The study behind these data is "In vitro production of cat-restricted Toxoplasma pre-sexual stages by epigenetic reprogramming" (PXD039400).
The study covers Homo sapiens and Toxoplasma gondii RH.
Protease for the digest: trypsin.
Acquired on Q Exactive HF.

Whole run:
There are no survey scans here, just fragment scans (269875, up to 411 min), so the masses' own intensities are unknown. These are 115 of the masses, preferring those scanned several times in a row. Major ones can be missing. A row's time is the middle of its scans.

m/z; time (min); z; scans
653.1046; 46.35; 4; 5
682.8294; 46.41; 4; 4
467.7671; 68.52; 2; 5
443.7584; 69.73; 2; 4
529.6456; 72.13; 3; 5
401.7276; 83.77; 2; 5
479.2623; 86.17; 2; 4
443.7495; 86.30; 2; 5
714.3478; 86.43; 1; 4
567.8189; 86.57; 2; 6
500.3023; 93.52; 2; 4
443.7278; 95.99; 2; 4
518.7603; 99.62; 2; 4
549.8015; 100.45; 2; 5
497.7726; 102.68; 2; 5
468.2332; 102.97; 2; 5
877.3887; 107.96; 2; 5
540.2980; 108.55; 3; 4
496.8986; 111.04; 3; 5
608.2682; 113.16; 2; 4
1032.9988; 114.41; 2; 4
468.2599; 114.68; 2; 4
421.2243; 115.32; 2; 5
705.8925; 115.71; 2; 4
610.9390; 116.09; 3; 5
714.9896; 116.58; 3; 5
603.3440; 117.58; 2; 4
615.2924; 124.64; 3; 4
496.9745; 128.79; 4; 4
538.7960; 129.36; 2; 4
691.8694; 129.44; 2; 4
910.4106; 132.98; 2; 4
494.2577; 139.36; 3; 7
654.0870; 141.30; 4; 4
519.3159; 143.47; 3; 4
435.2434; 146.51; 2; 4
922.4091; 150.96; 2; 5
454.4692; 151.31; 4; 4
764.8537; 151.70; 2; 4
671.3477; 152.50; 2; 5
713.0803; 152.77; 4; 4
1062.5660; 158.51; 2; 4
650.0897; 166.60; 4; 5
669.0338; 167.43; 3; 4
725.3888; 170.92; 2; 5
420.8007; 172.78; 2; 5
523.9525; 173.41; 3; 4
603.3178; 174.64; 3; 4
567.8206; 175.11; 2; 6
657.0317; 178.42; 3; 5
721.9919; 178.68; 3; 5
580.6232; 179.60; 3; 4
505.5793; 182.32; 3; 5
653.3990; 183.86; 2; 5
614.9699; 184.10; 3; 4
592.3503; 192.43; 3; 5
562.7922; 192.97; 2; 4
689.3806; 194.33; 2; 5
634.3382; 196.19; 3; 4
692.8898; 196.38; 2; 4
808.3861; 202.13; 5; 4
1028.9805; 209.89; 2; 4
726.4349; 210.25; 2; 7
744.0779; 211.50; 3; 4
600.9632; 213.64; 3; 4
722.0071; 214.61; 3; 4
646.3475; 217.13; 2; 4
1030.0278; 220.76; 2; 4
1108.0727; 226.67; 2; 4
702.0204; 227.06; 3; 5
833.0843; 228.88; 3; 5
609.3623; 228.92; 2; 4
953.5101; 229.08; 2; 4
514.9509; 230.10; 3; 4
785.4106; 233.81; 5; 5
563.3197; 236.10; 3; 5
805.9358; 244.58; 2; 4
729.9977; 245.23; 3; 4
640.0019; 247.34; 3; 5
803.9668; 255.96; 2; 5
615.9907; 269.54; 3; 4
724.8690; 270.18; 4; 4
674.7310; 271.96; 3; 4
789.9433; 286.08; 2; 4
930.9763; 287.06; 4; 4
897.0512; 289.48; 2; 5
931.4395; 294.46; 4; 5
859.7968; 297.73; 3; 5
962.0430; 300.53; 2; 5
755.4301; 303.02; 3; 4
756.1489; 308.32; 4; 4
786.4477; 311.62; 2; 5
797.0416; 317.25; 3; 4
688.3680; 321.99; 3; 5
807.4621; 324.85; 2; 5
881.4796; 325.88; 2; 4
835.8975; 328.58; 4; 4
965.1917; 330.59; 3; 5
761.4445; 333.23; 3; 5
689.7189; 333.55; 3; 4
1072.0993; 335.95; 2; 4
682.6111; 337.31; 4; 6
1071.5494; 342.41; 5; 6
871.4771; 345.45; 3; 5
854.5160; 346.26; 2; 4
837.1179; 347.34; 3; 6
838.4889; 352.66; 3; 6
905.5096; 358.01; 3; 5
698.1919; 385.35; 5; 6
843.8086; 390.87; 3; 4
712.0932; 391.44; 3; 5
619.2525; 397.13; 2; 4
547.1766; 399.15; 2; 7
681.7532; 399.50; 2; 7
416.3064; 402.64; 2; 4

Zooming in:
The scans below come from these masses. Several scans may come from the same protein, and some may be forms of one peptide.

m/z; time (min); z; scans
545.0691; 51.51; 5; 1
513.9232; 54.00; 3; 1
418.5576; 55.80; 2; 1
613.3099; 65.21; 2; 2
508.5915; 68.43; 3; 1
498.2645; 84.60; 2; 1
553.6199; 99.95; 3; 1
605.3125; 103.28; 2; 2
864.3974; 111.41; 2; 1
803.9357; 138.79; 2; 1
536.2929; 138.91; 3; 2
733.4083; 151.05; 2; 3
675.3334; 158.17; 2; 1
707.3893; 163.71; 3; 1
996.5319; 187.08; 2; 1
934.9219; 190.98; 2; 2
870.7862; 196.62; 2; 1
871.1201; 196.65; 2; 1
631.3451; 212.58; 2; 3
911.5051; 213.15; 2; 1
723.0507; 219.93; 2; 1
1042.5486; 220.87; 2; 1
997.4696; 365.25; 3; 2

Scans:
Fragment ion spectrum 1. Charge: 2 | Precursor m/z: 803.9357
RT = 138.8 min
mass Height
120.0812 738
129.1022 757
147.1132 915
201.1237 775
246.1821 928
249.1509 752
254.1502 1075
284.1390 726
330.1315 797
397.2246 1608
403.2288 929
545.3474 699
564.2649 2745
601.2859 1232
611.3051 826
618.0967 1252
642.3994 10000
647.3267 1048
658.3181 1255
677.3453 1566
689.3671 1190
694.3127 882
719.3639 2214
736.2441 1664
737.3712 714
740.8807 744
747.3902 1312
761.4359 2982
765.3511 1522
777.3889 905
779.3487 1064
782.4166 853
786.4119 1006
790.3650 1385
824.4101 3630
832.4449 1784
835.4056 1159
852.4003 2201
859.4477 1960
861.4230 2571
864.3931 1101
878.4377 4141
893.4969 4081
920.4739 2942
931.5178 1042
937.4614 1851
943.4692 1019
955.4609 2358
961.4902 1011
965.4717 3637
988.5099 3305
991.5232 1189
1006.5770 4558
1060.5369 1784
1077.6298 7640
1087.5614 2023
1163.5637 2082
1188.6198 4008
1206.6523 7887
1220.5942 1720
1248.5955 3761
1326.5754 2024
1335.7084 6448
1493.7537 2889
Likeliest peptide: ISAEEALNHPWIVK (confidence 0.99)
Peaks accounted for:
129.1022: y1-H2O
147.1132: y1
201.1237: b2
246.1821: y2
254.1502: b3-H2O
284.1390: int. PW
330.1315: int. AEE
397.2246: int. PWI
545.3474: y4
601.2859: b6
642.3994: y5
747.3902: y13++
893.4969: y7
965.4717: b9
1006.5770: y8
1077.6298: y9
1206.6523: y10
1248.5955: b11
1335.7084: y11
1493.7537: y13

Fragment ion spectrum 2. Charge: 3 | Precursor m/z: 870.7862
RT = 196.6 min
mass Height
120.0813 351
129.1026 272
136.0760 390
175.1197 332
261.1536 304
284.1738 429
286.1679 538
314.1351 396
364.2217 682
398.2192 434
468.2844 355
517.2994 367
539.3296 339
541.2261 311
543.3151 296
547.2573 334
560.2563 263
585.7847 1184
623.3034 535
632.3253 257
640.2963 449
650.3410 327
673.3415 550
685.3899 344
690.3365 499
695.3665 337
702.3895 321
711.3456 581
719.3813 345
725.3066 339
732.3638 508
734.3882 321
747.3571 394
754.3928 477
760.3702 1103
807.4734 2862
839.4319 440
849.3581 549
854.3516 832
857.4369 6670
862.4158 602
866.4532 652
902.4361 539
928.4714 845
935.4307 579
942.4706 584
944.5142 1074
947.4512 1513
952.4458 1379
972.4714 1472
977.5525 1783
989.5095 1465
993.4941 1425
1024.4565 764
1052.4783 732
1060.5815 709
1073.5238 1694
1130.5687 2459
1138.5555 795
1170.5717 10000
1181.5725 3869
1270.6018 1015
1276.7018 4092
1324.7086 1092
Likeliest peptide: TALLSIQAM(+15.99)LADPVPTDPQDAEVAK (confidence 0.90)
Peaks accounted for:
129.1026: y1-H2O
314.1351: int. PTD
468.2844: b5-H2O
517.2994: y5
541.2261: int. PQDAE
585.7847: y11++
632.3253: y6
640.2963: int. PQDAEV
732.3638: y14-H2O++
760.3702: y7
839.4319: y8-H2O
857.4369: y8
928.4714: b9-NH3
942.4706: y18++
972.4714: y9
1073.5238: y10
1170.5717: y11

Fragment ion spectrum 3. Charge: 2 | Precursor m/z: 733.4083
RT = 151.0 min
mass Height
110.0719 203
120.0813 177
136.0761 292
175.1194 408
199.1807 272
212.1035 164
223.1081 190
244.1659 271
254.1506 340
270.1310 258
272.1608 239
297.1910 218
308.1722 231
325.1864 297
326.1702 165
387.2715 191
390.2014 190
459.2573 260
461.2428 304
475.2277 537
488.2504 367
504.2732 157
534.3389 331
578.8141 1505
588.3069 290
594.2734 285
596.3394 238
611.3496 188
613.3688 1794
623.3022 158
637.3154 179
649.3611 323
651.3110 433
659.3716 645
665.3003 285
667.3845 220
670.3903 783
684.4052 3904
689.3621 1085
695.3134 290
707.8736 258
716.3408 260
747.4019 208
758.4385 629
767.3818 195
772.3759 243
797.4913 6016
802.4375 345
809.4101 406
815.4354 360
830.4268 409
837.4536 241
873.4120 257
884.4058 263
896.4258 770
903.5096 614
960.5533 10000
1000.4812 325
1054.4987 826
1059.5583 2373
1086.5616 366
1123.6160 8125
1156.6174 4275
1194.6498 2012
Likeliest peptide: LGTAYYIAPEVLR (confidence 0.99)
Peaks accounted for:
136.0761: Imm-Y
175.1194: y1
244.1659: a3
254.1506: b3-H2O
272.1608: b3
325.1864: b4-H2O
326.1702: int. PEV
387.2715: y3
488.2504: b5-H2O
596.3394: y5-NH3
613.3688: y5
651.3110: b6-H2O
667.3845: y6-NH3
684.4052: y6
797.4913: y7
960.5533: y8
1123.6160: y9
1194.6498: y10

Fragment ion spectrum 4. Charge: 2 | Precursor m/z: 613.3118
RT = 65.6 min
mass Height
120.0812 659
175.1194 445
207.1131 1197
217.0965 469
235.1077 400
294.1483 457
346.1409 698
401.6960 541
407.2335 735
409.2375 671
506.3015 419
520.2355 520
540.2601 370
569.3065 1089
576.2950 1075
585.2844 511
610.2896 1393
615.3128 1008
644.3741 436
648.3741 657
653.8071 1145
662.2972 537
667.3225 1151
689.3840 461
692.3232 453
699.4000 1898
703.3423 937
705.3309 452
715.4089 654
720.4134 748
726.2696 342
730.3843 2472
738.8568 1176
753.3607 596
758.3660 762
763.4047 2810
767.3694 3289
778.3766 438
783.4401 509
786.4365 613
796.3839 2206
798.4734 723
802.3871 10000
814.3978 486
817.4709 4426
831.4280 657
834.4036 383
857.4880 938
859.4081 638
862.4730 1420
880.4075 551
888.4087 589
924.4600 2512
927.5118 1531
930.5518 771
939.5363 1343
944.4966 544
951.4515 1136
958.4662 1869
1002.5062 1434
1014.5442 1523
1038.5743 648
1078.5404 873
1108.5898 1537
Likeliest peptide: FSEVDAAVIM(+15.99)K (confidence 0.90)
Peaks accounted for:
120.0812: Imm-F
207.1131: a2
217.0965: b2-H2O
235.1077: b2
294.1483: y2
346.1409: b3-H2O
407.2335: y3
506.3015: y4
648.3741: y6
699.4000: y7-CH4SO
763.4047: y7
798.4734: y8-CH4SO
862.4730: y8
927.5118: y9-CH4SO
1014.5442: y10-CH4SO
1078.5404: y10

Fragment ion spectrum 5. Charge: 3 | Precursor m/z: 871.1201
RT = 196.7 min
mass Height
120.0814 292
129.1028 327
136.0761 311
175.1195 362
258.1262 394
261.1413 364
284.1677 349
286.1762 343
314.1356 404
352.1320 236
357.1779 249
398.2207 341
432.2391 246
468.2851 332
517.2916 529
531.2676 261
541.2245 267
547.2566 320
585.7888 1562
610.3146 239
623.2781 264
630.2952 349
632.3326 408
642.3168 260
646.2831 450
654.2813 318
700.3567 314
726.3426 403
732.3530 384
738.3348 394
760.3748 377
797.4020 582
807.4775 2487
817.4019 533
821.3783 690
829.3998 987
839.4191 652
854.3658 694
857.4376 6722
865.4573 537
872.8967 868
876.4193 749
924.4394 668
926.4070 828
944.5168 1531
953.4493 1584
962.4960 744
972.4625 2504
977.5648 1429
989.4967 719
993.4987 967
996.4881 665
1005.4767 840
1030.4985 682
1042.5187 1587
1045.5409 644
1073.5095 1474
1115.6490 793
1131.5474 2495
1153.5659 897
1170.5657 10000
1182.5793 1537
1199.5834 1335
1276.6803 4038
Likeliest peptide: TALLSIQAM(+15.99)LADPVPTDPQDAEVAK selected as M+1 (confidence 0.90)
Peaks accounted for:
129.1028: y1-H2O
286.1762: b3
314.1356: int. PTD
468.2851: b5-H2O
517.2916: y5
541.2245: int. PQDAE
585.7888: y11++
632.3326: y6
732.3530: y14-H2O++
760.3748: y7
839.4191: y8-H2O
857.4376: y8
972.4625: y9
1073.5095: y10
1170.5657: y11

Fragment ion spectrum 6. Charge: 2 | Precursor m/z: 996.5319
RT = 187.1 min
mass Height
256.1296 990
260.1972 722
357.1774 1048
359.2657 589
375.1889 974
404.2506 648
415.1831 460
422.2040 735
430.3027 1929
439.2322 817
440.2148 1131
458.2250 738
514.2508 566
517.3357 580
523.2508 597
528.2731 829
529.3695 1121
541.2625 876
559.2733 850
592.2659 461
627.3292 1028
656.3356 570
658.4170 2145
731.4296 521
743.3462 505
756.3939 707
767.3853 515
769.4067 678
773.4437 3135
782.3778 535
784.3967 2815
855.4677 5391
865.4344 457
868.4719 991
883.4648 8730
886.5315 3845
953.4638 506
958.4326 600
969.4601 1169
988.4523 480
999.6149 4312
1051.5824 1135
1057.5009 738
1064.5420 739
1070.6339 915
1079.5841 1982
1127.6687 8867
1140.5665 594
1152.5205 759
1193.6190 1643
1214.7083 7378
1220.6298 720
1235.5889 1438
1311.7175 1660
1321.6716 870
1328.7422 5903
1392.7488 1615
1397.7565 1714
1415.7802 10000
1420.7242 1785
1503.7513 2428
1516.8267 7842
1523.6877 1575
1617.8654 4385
Likeliest peptide: SSVTTTSNSGALLDEVAVLK (confidence 0.99)
Peaks accounted for:
256.1296: b3-H2O
260.1972: y2
357.1774: b4-H2O
359.2657: y3
375.1889: b4
415.1831: int. DEVA
430.3027: y4
458.2250: b5-H2O
529.3695: y5
559.2733: b6-H2O
658.4170: y6
773.4437: y7
886.5315: y8
999.6149: y9
1070.6339: y10
1127.6687: y11
1214.7083: y12
1311.7175: y13-NH3
1328.7422: y13
1397.7565: y14-H2O
1415.7802: y14
1516.8267: y15
1617.8654: y16

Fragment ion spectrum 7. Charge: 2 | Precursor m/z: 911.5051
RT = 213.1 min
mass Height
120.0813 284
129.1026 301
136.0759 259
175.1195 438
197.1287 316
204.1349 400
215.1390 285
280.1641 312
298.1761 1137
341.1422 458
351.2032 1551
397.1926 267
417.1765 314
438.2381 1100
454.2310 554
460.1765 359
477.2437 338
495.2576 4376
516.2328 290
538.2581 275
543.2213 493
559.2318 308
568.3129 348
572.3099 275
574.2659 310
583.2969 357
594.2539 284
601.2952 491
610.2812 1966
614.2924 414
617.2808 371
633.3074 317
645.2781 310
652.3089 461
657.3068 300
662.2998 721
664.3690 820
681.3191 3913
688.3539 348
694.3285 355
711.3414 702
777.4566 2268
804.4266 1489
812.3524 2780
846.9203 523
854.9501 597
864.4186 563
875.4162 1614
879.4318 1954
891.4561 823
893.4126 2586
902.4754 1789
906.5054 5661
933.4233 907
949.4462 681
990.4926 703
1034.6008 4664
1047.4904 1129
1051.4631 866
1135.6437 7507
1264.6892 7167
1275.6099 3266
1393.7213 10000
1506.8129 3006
Likeliest peptide: LTTLEETKELTQIFR (confidence 0.99)
Peaks accounted for:
120.0813: Imm-F
175.1195: y1
197.1287: b2-H2O
215.1390: b2
298.1761: b3-H2O
664.3690: y5
688.3539: y11-H2O++
777.4566: y6
804.4266: y13++
854.9501: y14++
906.5054: y7
1034.6008: y8
1135.6437: y9
1264.6892: y10
1393.7213: y11
1506.8129: y12

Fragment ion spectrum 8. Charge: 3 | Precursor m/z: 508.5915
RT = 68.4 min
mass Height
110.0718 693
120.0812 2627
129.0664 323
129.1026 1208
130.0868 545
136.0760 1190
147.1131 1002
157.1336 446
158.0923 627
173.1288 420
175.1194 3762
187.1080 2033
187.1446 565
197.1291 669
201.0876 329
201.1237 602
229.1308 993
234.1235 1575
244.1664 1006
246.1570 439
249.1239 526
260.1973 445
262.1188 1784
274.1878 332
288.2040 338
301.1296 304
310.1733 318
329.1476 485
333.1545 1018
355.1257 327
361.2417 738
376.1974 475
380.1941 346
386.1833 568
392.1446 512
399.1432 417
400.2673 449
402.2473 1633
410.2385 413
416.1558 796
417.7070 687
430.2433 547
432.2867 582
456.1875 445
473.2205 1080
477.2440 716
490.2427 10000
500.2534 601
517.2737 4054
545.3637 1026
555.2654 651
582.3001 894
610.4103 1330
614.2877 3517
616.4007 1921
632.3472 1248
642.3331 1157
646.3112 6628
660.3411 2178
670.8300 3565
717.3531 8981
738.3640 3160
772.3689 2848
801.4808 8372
Likeliest peptide: KLTEMGFAEDQVR (confidence 0.99)
Peaks accounted for:
120.0812: Imm-F
158.0923: y1-NH3
175.1194: y1
274.1878: y2
402.2473: y3
517.2737: y4
632.3472: a6
642.3331: b6-H2O
646.3112: y5
660.3411: b6
717.3531: y6

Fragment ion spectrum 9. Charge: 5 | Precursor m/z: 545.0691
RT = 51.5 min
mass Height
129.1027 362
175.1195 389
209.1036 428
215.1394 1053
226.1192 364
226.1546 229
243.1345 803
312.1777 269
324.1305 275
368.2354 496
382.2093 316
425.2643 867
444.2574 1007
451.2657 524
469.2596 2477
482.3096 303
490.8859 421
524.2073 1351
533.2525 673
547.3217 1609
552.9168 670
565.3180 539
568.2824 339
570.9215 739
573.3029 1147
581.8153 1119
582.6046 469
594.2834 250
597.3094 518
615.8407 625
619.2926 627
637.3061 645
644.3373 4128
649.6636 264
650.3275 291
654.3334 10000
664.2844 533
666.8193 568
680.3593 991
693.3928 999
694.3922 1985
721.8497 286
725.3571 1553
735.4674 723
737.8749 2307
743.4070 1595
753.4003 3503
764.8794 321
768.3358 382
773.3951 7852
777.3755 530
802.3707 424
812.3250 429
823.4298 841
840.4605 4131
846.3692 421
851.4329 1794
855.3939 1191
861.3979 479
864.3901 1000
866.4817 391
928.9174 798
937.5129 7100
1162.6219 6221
Likeliest peptide: AHDAEPAATHSTSHGVSAQIVGGDIHR (confidence 0.98)
Peaks accounted for:
175.1195: y1
209.1036: b2
312.1777: y2
324.1305: b3
425.2643: y3
490.8859: b15+++
524.2073: b5
552.9168: b17+++
597.3094: y5
619.2926: b19+++
637.3061: y6-NH3
654.3334: y6
753.4003: y7
846.3692: b9-H2O
855.3939: b18-H2O++
864.3901: b9
866.4817: y8

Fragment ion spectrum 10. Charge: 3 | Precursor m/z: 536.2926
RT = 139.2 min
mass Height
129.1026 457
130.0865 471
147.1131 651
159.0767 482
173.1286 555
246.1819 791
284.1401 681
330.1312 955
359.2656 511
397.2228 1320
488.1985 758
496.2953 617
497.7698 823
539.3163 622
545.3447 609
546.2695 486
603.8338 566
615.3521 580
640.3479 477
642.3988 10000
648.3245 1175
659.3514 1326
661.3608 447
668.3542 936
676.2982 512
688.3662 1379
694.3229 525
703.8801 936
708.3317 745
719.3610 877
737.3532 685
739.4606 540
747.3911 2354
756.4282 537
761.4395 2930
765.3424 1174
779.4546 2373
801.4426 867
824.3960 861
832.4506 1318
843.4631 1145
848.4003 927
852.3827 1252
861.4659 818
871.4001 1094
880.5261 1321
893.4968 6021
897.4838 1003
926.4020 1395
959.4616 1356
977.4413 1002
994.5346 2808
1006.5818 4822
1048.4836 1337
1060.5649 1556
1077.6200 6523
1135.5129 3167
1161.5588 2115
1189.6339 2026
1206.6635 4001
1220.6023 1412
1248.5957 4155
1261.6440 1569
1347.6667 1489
Same neutral mass as scan 1, at another charge and at about the same time. Shared peaks include scan 1's y2, y4, y5, y7, y8, y9, y10 and y13++.
Likeliest peptide: ISAEEALNHPWIVK (confidence 0.99)
Peaks accounted for:
129.1026: y1-H2O
130.0865: y1-NH3
147.1131: y1
159.0767: int. SA
173.1286: a2
246.1819: y2
284.1401: int. PW
330.1312: int. AEE
359.2656: y3
397.2228: int. PWI
496.2953: int. PWIV
539.3163: y9++
545.3447: y4
603.8338: y10++
642.3988: y5
659.3514: y11-H2O++
668.3542: y11++
703.8801: y12++
747.3911: y13++
779.4546: y6
893.4968: y7
1006.5818: y8
1077.6200: y9
1189.6339: y10-NH3
1206.6635: y10
1220.6023: a11
1248.5957: b11

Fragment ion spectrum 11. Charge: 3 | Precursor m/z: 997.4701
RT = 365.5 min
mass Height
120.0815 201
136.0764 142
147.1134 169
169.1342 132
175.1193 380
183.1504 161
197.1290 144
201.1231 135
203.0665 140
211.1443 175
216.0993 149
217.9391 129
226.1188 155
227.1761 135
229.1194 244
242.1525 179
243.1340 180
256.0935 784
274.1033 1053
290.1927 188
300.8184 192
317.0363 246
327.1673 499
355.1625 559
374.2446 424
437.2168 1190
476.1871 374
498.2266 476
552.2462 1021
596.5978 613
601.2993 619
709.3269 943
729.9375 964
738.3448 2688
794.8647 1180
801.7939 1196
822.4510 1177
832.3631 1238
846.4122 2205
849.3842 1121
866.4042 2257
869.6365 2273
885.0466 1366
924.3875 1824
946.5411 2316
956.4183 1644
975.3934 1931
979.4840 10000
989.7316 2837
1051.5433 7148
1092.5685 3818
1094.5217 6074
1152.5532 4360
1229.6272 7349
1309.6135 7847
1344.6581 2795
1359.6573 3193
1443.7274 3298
Likeliest peptide: GDTVSDLDSSQIEAEVDHILQSVDFDR (confidence 0.99)
Peaks accounted for:
120.0815: Imm-F
175.1193: y1
201.1231: int. TV
203.0665: int. SD
216.0993: int. SQ
227.1761: int. IL
229.1194: int. DL
242.1525: int. QI
243.1340: int. IE
256.0935: b3-H2O
274.1033: b3
355.1625: b4-H2O
437.2168: y3
552.2462: y4
738.3448: y6
849.3842: y7-NH3
866.4042: y7
979.4840: y8
1092.5685: y9
1094.5217: y19++
1229.6272: y10
1309.6135: y23++
1344.6581: y11
1443.7274: y12

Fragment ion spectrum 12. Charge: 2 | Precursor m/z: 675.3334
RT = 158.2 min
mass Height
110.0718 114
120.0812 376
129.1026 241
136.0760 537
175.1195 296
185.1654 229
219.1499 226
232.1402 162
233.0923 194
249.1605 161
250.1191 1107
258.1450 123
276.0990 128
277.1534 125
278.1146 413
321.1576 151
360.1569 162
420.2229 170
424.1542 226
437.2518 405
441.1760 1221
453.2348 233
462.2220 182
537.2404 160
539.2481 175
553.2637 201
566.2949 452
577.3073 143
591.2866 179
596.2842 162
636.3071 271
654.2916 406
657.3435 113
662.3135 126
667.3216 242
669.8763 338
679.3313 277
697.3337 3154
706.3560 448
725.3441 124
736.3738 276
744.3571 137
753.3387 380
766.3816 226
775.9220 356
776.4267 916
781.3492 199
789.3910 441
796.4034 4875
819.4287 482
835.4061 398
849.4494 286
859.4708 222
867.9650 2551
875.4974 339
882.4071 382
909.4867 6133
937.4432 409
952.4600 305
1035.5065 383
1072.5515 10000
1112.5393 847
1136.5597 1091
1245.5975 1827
Likeliest peptide: NYYLVMEVYR (confidence 0.99)
Peaks accounted for:
136.0760: Imm-Y
175.1195: y1
249.1605: int. YL-CO
250.1191: a2
277.1534: int. YL
278.1146: b2
321.1576: y2-NH3
360.1569: int. VME
420.2229: y3-NH3
424.1542: b3-NH3
437.2518: y3
441.1760: b3
537.2404: b4-NH3
566.2949: y4
636.3071: b5-NH3
679.3313: y5-H2O
697.3337: y5
796.4034: y6
909.4867: y7
1072.5515: y8

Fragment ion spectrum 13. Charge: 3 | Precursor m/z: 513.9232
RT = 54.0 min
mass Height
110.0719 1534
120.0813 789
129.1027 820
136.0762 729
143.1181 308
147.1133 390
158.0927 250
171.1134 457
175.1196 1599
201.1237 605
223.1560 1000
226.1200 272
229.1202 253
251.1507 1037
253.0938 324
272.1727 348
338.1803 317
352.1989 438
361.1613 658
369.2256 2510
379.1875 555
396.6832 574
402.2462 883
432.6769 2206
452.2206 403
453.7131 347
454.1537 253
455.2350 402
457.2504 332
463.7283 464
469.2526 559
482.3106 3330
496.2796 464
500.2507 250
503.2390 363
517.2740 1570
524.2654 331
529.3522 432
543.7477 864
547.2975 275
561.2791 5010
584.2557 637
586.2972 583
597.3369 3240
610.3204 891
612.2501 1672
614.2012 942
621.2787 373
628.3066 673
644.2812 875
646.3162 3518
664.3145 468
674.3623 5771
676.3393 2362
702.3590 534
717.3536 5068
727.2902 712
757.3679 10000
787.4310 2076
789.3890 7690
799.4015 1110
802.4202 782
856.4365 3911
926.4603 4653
Against scan 8, this peptide measures about 16.00 Da heavier. Shared peaks include scan 8's y1, y3, y4, y5 and y6. Shifted by that mass: that scan's b6 to 676.3393.
Likeliest peptide: KLTEM(+15.99)GFAEDQVR (confidence 0.99)
Peaks accounted for:
120.0813: Imm-F
158.0927: y1-NH3
175.1196: y1
402.2462: y3
452.2206: y8-H2O++
500.2507: y4-NH3
503.2390: b9-H2O++
517.2740: y4
628.3066: y5-H2O
646.3162: y5
676.3393: b6
717.3536: y6

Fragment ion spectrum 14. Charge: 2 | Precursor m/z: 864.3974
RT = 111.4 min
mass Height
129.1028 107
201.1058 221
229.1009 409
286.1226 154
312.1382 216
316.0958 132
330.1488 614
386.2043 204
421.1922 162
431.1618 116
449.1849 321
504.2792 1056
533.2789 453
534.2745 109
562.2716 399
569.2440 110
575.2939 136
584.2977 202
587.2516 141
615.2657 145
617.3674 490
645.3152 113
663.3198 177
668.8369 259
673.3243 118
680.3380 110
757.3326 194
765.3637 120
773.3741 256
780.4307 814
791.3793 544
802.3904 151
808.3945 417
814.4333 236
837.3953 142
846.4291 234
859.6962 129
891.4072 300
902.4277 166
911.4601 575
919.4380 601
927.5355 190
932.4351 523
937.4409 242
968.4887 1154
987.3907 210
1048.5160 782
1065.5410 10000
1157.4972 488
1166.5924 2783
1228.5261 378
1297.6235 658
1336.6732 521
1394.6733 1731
Likeliest peptide: DSMPMTPGMYITQQK (confidence 0.99)
Peaks accounted for:
129.1028: y1-H2O
201.1058: int. MP-CO
229.1009: int. MP
286.1226: int. PGM
312.1382: int. PMT-H2O
316.0958: b3-H2O
330.1488: int. PMT
386.2043: y3-NH3
431.1618: b4
449.1849: int. PGMY
504.2792: y4
533.2789: y9++
562.2716: int. PGMYI
575.2939: y10-NH3++
615.2657: int. PMTPGM
617.3674: y5
663.3198: int. PGMYIT
780.4307: y6
911.4601: y7
968.4887: y8
1048.5160: y9-NH3
1065.5410: y9
1166.5924: y10
1297.6235: y11
1394.6733: y12

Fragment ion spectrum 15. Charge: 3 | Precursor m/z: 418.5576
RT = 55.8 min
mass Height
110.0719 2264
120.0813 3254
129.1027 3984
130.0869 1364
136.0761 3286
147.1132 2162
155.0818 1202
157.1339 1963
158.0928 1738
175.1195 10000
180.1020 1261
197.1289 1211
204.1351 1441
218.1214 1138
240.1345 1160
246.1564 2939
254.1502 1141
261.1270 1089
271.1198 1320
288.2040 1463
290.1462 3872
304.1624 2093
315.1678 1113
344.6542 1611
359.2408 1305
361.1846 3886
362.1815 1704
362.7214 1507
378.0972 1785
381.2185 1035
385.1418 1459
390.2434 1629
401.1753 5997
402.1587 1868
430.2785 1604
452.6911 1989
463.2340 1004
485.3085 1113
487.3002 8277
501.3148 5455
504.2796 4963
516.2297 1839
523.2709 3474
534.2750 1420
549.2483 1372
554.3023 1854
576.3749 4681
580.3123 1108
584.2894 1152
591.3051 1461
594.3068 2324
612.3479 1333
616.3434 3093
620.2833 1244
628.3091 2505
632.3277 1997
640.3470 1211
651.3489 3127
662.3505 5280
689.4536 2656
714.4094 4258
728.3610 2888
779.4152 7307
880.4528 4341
Likeliest peptide: LM(+15.99)LTYEPSKR (confidence 0.99)
Peaks accounted for:
136.0761: Imm-Y
158.0928: y1-NH3
175.1195: y1
197.1289: b2-CH4SO
261.1270: b2
390.2434: y3
487.3002: y4
616.3434: y5
779.4152: y6
880.4528: y7

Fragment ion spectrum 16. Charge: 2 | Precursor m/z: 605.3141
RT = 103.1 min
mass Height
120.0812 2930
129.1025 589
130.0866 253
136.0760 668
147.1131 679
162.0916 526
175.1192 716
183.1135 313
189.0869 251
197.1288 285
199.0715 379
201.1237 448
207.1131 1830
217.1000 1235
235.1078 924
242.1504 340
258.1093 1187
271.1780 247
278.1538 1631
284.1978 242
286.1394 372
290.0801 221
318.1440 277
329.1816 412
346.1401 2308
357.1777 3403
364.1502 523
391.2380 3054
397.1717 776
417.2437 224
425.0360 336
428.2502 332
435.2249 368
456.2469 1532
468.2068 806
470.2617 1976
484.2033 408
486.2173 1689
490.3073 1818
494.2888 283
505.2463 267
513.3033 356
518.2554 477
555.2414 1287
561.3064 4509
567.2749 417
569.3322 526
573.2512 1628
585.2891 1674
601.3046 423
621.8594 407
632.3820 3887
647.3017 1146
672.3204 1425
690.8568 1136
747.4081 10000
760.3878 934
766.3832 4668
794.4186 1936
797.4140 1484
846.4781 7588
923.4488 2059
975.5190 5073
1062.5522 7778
Relative to scan 4, this peptide measures about 16.00 Da lighter. The peaks in common include scan 4's b2. Shifted by that mass: that scan's y2 to 278.1538, y3 to 391.2380, y4 to 490.3073, y6 to 632.3820, y7 to 747.4081.
Likeliest peptide: FSEVDAAVIMK (confidence 0.99)
Peaks accounted for:
120.0812: Imm-F
129.1025: y1-H2O
130.0866: y1-NH3
147.1131: y1
207.1131: a2
217.1000: b2-H2O
235.1078: b2
242.1504: int. AAV
258.1093: int. DAA
278.1538: y2
284.1978: int. AVI
286.1394: int. VDA
346.1401: b3-H2O
357.1777: int. VDAA
364.1502: b3
391.2380: y3
490.3073: y4
632.3820: y6
747.4081: y7
846.4781: y8
975.5190: y9
1062.5522: y10

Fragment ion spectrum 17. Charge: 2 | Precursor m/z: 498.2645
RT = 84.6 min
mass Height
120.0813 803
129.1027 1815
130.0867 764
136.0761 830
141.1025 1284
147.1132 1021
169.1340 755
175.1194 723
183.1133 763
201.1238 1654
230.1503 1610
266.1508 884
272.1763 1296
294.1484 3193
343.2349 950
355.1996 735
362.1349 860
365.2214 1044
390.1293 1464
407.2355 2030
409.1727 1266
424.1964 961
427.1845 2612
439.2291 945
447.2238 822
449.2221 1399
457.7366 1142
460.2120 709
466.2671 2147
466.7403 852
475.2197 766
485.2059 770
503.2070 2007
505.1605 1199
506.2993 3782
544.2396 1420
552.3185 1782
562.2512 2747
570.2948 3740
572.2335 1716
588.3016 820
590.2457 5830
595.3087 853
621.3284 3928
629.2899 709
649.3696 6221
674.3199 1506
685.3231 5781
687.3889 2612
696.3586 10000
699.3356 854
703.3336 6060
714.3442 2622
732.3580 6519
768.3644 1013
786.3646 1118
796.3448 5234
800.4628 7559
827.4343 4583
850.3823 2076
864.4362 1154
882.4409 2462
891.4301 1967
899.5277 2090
Likeliest peptide: LWTETFAK (confidence 0.99)
Peaks accounted for:
120.0813: Imm-F
129.1027: y1-H2O
130.0867: y1-NH3
147.1132: y1
201.1238: y2-NH3
272.1763: a2
365.2214: y3
466.2671: y4
595.3087: y5
696.3586: y6
864.4362: y7-H2O
882.4409: y7

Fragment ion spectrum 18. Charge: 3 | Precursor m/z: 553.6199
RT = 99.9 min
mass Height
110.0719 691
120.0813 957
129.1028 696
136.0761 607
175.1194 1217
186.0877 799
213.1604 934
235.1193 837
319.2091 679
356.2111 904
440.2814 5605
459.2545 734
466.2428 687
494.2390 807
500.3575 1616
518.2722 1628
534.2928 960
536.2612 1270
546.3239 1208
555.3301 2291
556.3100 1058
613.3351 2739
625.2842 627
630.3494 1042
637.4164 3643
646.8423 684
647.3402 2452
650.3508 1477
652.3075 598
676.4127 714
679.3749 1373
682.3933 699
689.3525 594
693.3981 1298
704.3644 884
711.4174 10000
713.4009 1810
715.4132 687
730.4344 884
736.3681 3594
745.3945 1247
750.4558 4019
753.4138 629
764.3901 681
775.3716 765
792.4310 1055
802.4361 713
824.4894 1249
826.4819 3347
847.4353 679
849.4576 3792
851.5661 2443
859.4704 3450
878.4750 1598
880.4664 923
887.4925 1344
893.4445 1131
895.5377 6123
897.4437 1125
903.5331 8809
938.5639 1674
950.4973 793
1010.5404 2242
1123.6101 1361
Likeliest peptide: MMIENHPLFVQTAK (confidence 0.50)
Peaks accounted for:
110.0719: Imm-H
120.0813: Imm-F
129.1028: y1-H2O
546.3239: y5
693.3981: y6
764.3901: y13++
903.5331: y8

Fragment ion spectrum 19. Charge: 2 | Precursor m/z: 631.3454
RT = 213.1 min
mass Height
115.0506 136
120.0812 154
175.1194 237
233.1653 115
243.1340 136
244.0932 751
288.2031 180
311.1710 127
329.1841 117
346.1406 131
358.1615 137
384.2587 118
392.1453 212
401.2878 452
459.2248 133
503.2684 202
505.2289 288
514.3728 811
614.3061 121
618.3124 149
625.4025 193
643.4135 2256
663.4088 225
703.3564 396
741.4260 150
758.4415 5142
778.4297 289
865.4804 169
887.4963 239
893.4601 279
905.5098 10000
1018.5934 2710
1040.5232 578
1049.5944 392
Likeliest peptide: GGELFDEIILR (confidence 0.99)
Peaks accounted for:
115.0506: b2
120.0812: Imm-F
175.1194: y1
243.1340: int. EL
244.0932: b3
288.2031: y2
358.1615: int. DEI
384.2587: y3-NH3
392.1453: int. FDE
401.2878: y3
505.2289: int. ELFD
514.3728: y4
625.4025: y5-H2O
643.4135: y5
758.4415: y6
887.4963: y7-H2O
905.5098: y7
1018.5934: y8

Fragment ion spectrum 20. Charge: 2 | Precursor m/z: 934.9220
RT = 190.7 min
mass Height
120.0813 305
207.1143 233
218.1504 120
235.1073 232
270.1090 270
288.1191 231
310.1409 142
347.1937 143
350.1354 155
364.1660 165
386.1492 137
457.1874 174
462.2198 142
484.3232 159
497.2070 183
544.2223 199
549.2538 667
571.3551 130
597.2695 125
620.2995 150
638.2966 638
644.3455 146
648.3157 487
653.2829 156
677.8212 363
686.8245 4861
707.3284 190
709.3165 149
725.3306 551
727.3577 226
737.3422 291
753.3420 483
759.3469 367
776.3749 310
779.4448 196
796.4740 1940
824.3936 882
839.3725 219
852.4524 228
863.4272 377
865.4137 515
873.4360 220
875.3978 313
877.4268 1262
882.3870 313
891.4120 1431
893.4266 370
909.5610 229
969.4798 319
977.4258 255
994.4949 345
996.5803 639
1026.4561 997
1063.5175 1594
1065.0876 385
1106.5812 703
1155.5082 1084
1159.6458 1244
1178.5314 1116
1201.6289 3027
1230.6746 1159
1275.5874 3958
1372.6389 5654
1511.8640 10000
Likeliest peptide: FSFDPPDWTQVSDEAK (confidence 0.99)
Peaks accounted for:
120.0813: Imm-F
207.1143: a2
218.1504: y2
235.1073: b2
310.1409: int. DPP
347.1937: y3
350.1354: int. SFD
364.1660: b3-H2O
462.2198: y4
497.2070: b4
549.2538: y5
597.2695: int. PPDWT
638.2966: y11++
648.3157: y6
677.8212: y12-H2O++
686.8245: y12++
725.3306: int. PPDWTQ
759.3469: y7-NH3
776.3749: y7
877.4268: y8
1063.5175: y9
1178.5314: y10
1275.5874: y11
1372.6389: y12

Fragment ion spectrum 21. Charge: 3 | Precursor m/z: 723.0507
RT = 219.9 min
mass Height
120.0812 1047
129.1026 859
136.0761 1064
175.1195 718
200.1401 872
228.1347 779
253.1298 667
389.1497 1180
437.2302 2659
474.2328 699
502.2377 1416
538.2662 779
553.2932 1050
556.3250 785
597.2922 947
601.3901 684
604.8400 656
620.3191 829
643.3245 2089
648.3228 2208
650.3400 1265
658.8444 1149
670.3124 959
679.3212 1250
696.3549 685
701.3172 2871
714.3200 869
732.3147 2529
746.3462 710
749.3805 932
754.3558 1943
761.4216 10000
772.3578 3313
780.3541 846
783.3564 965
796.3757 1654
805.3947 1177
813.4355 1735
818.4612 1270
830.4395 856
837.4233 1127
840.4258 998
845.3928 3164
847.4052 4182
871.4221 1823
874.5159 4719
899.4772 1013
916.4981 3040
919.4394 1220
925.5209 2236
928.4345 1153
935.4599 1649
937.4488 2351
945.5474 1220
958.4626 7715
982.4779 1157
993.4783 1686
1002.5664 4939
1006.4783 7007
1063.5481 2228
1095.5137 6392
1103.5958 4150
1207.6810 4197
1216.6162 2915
Likeliest peptide: IWHPNISSQTGAIC(+57.02)LDILK selected as M+1 (confidence 0.98)
Peaks accounted for:
129.1026: y1-H2O
389.1497: int. C(+57.02)LD
437.2302: b3
601.3901: y5
648.3228: b5
761.4216: b6
830.4395: b7-H2O
874.5159: y7
935.4599: b8
945.5474: y8
1002.5664: y9
1063.5481: b9
1103.5958: y10

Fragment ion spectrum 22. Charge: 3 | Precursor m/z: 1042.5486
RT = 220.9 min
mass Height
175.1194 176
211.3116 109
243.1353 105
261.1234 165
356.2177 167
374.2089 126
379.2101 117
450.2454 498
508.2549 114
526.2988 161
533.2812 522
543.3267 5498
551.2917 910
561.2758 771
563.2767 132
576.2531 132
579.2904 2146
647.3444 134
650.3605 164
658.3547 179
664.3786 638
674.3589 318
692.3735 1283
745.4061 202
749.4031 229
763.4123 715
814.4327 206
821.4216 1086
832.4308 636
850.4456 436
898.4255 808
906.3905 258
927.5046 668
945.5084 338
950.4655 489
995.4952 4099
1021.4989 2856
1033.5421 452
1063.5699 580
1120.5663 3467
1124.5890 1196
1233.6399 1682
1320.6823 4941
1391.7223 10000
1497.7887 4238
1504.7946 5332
Likeliest peptide: unidentified
A peptide near this m/z would explain some peaks: ELAAGHIASLVAEYDPVATR, 2+, precursor 1042.05. Ions: y1 175.1194, b2 243.1353, y5 543.3267, b6 579.2904, y6 658.3547, b7 692.3735, b8 763.4123, b9 850.4456, y9 1021.4989, y10 1120.5663, y11 1233.6399, y12 1320.6823, y13 1391.7223, y14 1504.7946

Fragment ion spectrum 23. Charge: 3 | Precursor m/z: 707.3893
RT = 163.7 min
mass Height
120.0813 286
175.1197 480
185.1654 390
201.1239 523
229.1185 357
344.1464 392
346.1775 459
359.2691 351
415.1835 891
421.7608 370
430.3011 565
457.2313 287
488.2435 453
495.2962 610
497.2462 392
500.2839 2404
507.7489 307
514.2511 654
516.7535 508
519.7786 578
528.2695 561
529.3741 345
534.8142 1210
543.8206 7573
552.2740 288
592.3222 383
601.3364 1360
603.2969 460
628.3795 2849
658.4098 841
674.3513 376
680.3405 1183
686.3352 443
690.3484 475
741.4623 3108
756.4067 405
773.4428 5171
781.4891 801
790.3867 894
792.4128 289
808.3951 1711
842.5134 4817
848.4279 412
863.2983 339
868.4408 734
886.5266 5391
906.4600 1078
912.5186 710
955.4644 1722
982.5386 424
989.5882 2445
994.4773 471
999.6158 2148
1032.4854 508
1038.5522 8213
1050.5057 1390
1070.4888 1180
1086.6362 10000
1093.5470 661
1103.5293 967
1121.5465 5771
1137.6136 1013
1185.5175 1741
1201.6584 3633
Relative to scan 6, this peptide measures about 128.10 Da heavier. The peaks in common include that scan's y3, y4, y5, y6, y7, y8 and y9.
Likeliest peptide: KSSVTTTSNSGALLDEVAVLK (confidence 0.99)
Peaks accounted for:
344.1464: int. DEV
359.2691: y3
415.1835: int. DEVA
430.3011: y4
457.2313: int. LDEV
488.2435: b10-H2O++
497.2462: b10++
516.7535: b11-H2O++
529.3741: y5
552.2740: b12-H2O++
658.4098: y6
674.3513: b14++
756.4067: y7-NH3
773.4428: y7
792.4128: b8
886.5266: y8
906.4600: b9
999.6158: y9
1032.4854: b11-H2O
1050.5057: b11
1093.5470: a12
1103.5293: b12-H2O
1121.5465: b12

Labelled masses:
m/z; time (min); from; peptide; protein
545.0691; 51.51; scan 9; AHDAEPAATHSTSHGVSAQIVGGDIHR; Ubiquitin-conjugating enzyme subfamily protein (A0A125YIF0)
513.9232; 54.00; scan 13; KLTEM(+15.99)GFAEDQVR; Ubiquitin-conjugating enzyme subfamily protein (A0A125YIF0)
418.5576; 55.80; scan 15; LM(+15.99)LTYEPSKR; Calcium-dependent protein kinase 1 (A0A0F7V4V1)
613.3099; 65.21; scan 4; FSEVDAAVIM(+15.99)K; Calcium-dependent protein kinase 1 (A0A0F7V4V1)
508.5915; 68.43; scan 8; KLTEMGFAEDQVR; Ubiquitin-conjugating enzyme subfamily protein (A0A125YIF0)
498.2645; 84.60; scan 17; LWTETFAK; Ubiquitin-conjugating enzyme subfamily protein (A0A125YIF0)
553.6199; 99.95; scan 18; MMIENHPLFVQTAK (uncertain); Ubiquitin-conjugating enzyme subfamily protein (A0A125YIF0), if the peptide is right
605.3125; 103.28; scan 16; FSEVDAAVIMK; Calcium-dependent protein kinase 1 (A0A0F7V4V1)
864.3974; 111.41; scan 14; DSMPMTPGMYITQQK; Calcium-dependent protein kinase 1 (A0A0F7V4V1)
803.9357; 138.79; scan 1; ISAEEALNHPWIVK; Calcium-dependent protein kinase 1 (A0A0F7V4V1)
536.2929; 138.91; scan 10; ISAEEALNHPWIVK; Calcium-dependent protein kinase 1 (A0A0F7V4V1)
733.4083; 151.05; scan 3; LGTAYYIAPEVLR; Calcium-dependent protein kinase 1 (A0A0F7V4V1)
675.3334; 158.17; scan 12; NYYLVMEVYR; Calcium-dependent protein kinase 1 (A0A0F7V4V1)
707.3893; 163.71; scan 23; KSSVTTTSNSGALLDEVAVLK; Calcium-dependent protein kinase 1 (A0A0F7V4V1)
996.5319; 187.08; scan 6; SSVTTTSNSGALLDEVAVLK; Calcium-dependent protein kinase 1 (A0A0F7V4V1)
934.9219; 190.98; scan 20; FSFDPPDWTQVSDEAK; Calcium-dependent protein kinase 1 (A0A0F7V4V1)
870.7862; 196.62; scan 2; TALLSIQAM(+15.99)LADPVPTDPQDAEVAK; Ubiquitin-conjugating enzyme subfamily protein (A0A125YIF0)
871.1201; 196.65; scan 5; TALLSIQAM(+15.99)LADPVPTDPQDAEVAK selected as M+1; Ubiquitin-conjugating enzyme subfamily protein (A0A125YIF0)
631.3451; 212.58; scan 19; GGELFDEIILR; Calcium-dependent protein kinase 1 (A0A0F7V4V1)
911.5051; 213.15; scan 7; LTTLEETKELTQIFR; Calcium-dependent protein kinase 1 (A0A0F7V4V1)
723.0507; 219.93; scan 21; IWHPNISSQTGAIC(+57.02)LDILK selected as M+1; Ubiquitin-conjugating enzyme subfamily protein (A0A125YIF0)
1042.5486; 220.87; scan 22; unknown; -
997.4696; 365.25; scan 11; GDTVSDLDSSQIEAEVDHILQSVDFDR; Calcium-dependent protein kinase 1 (A0A0F7V4V1)

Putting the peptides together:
- Scans 1, 3, 4, 6, 7, 10, 11, 12, 14, 15, 16, 19, 20 and 23: 12 peptides of Calcium-dependent protein kinase 1 (BN1205_107290, A0A0F7V4V1, Toxoplasma gondii). These scans cover residues 55-69, 109-129, 148-168, 171-181, 237-249, 292-307, 312-335, 377-391 and 418-444 of its 537 residues.
- Scans 2, 5, 8, 9, 13, 17 and 21: 5 peptides of Ubiquitin-conjugating enzyme subfamily protein (TGVEG_235450, A0A125YIF0, Toxoplasma gondii). These scans cover residues 29-55, 96-114, 125-149, 164-171 and 183-195 of its 231 residues. Scan 18 may belong here too.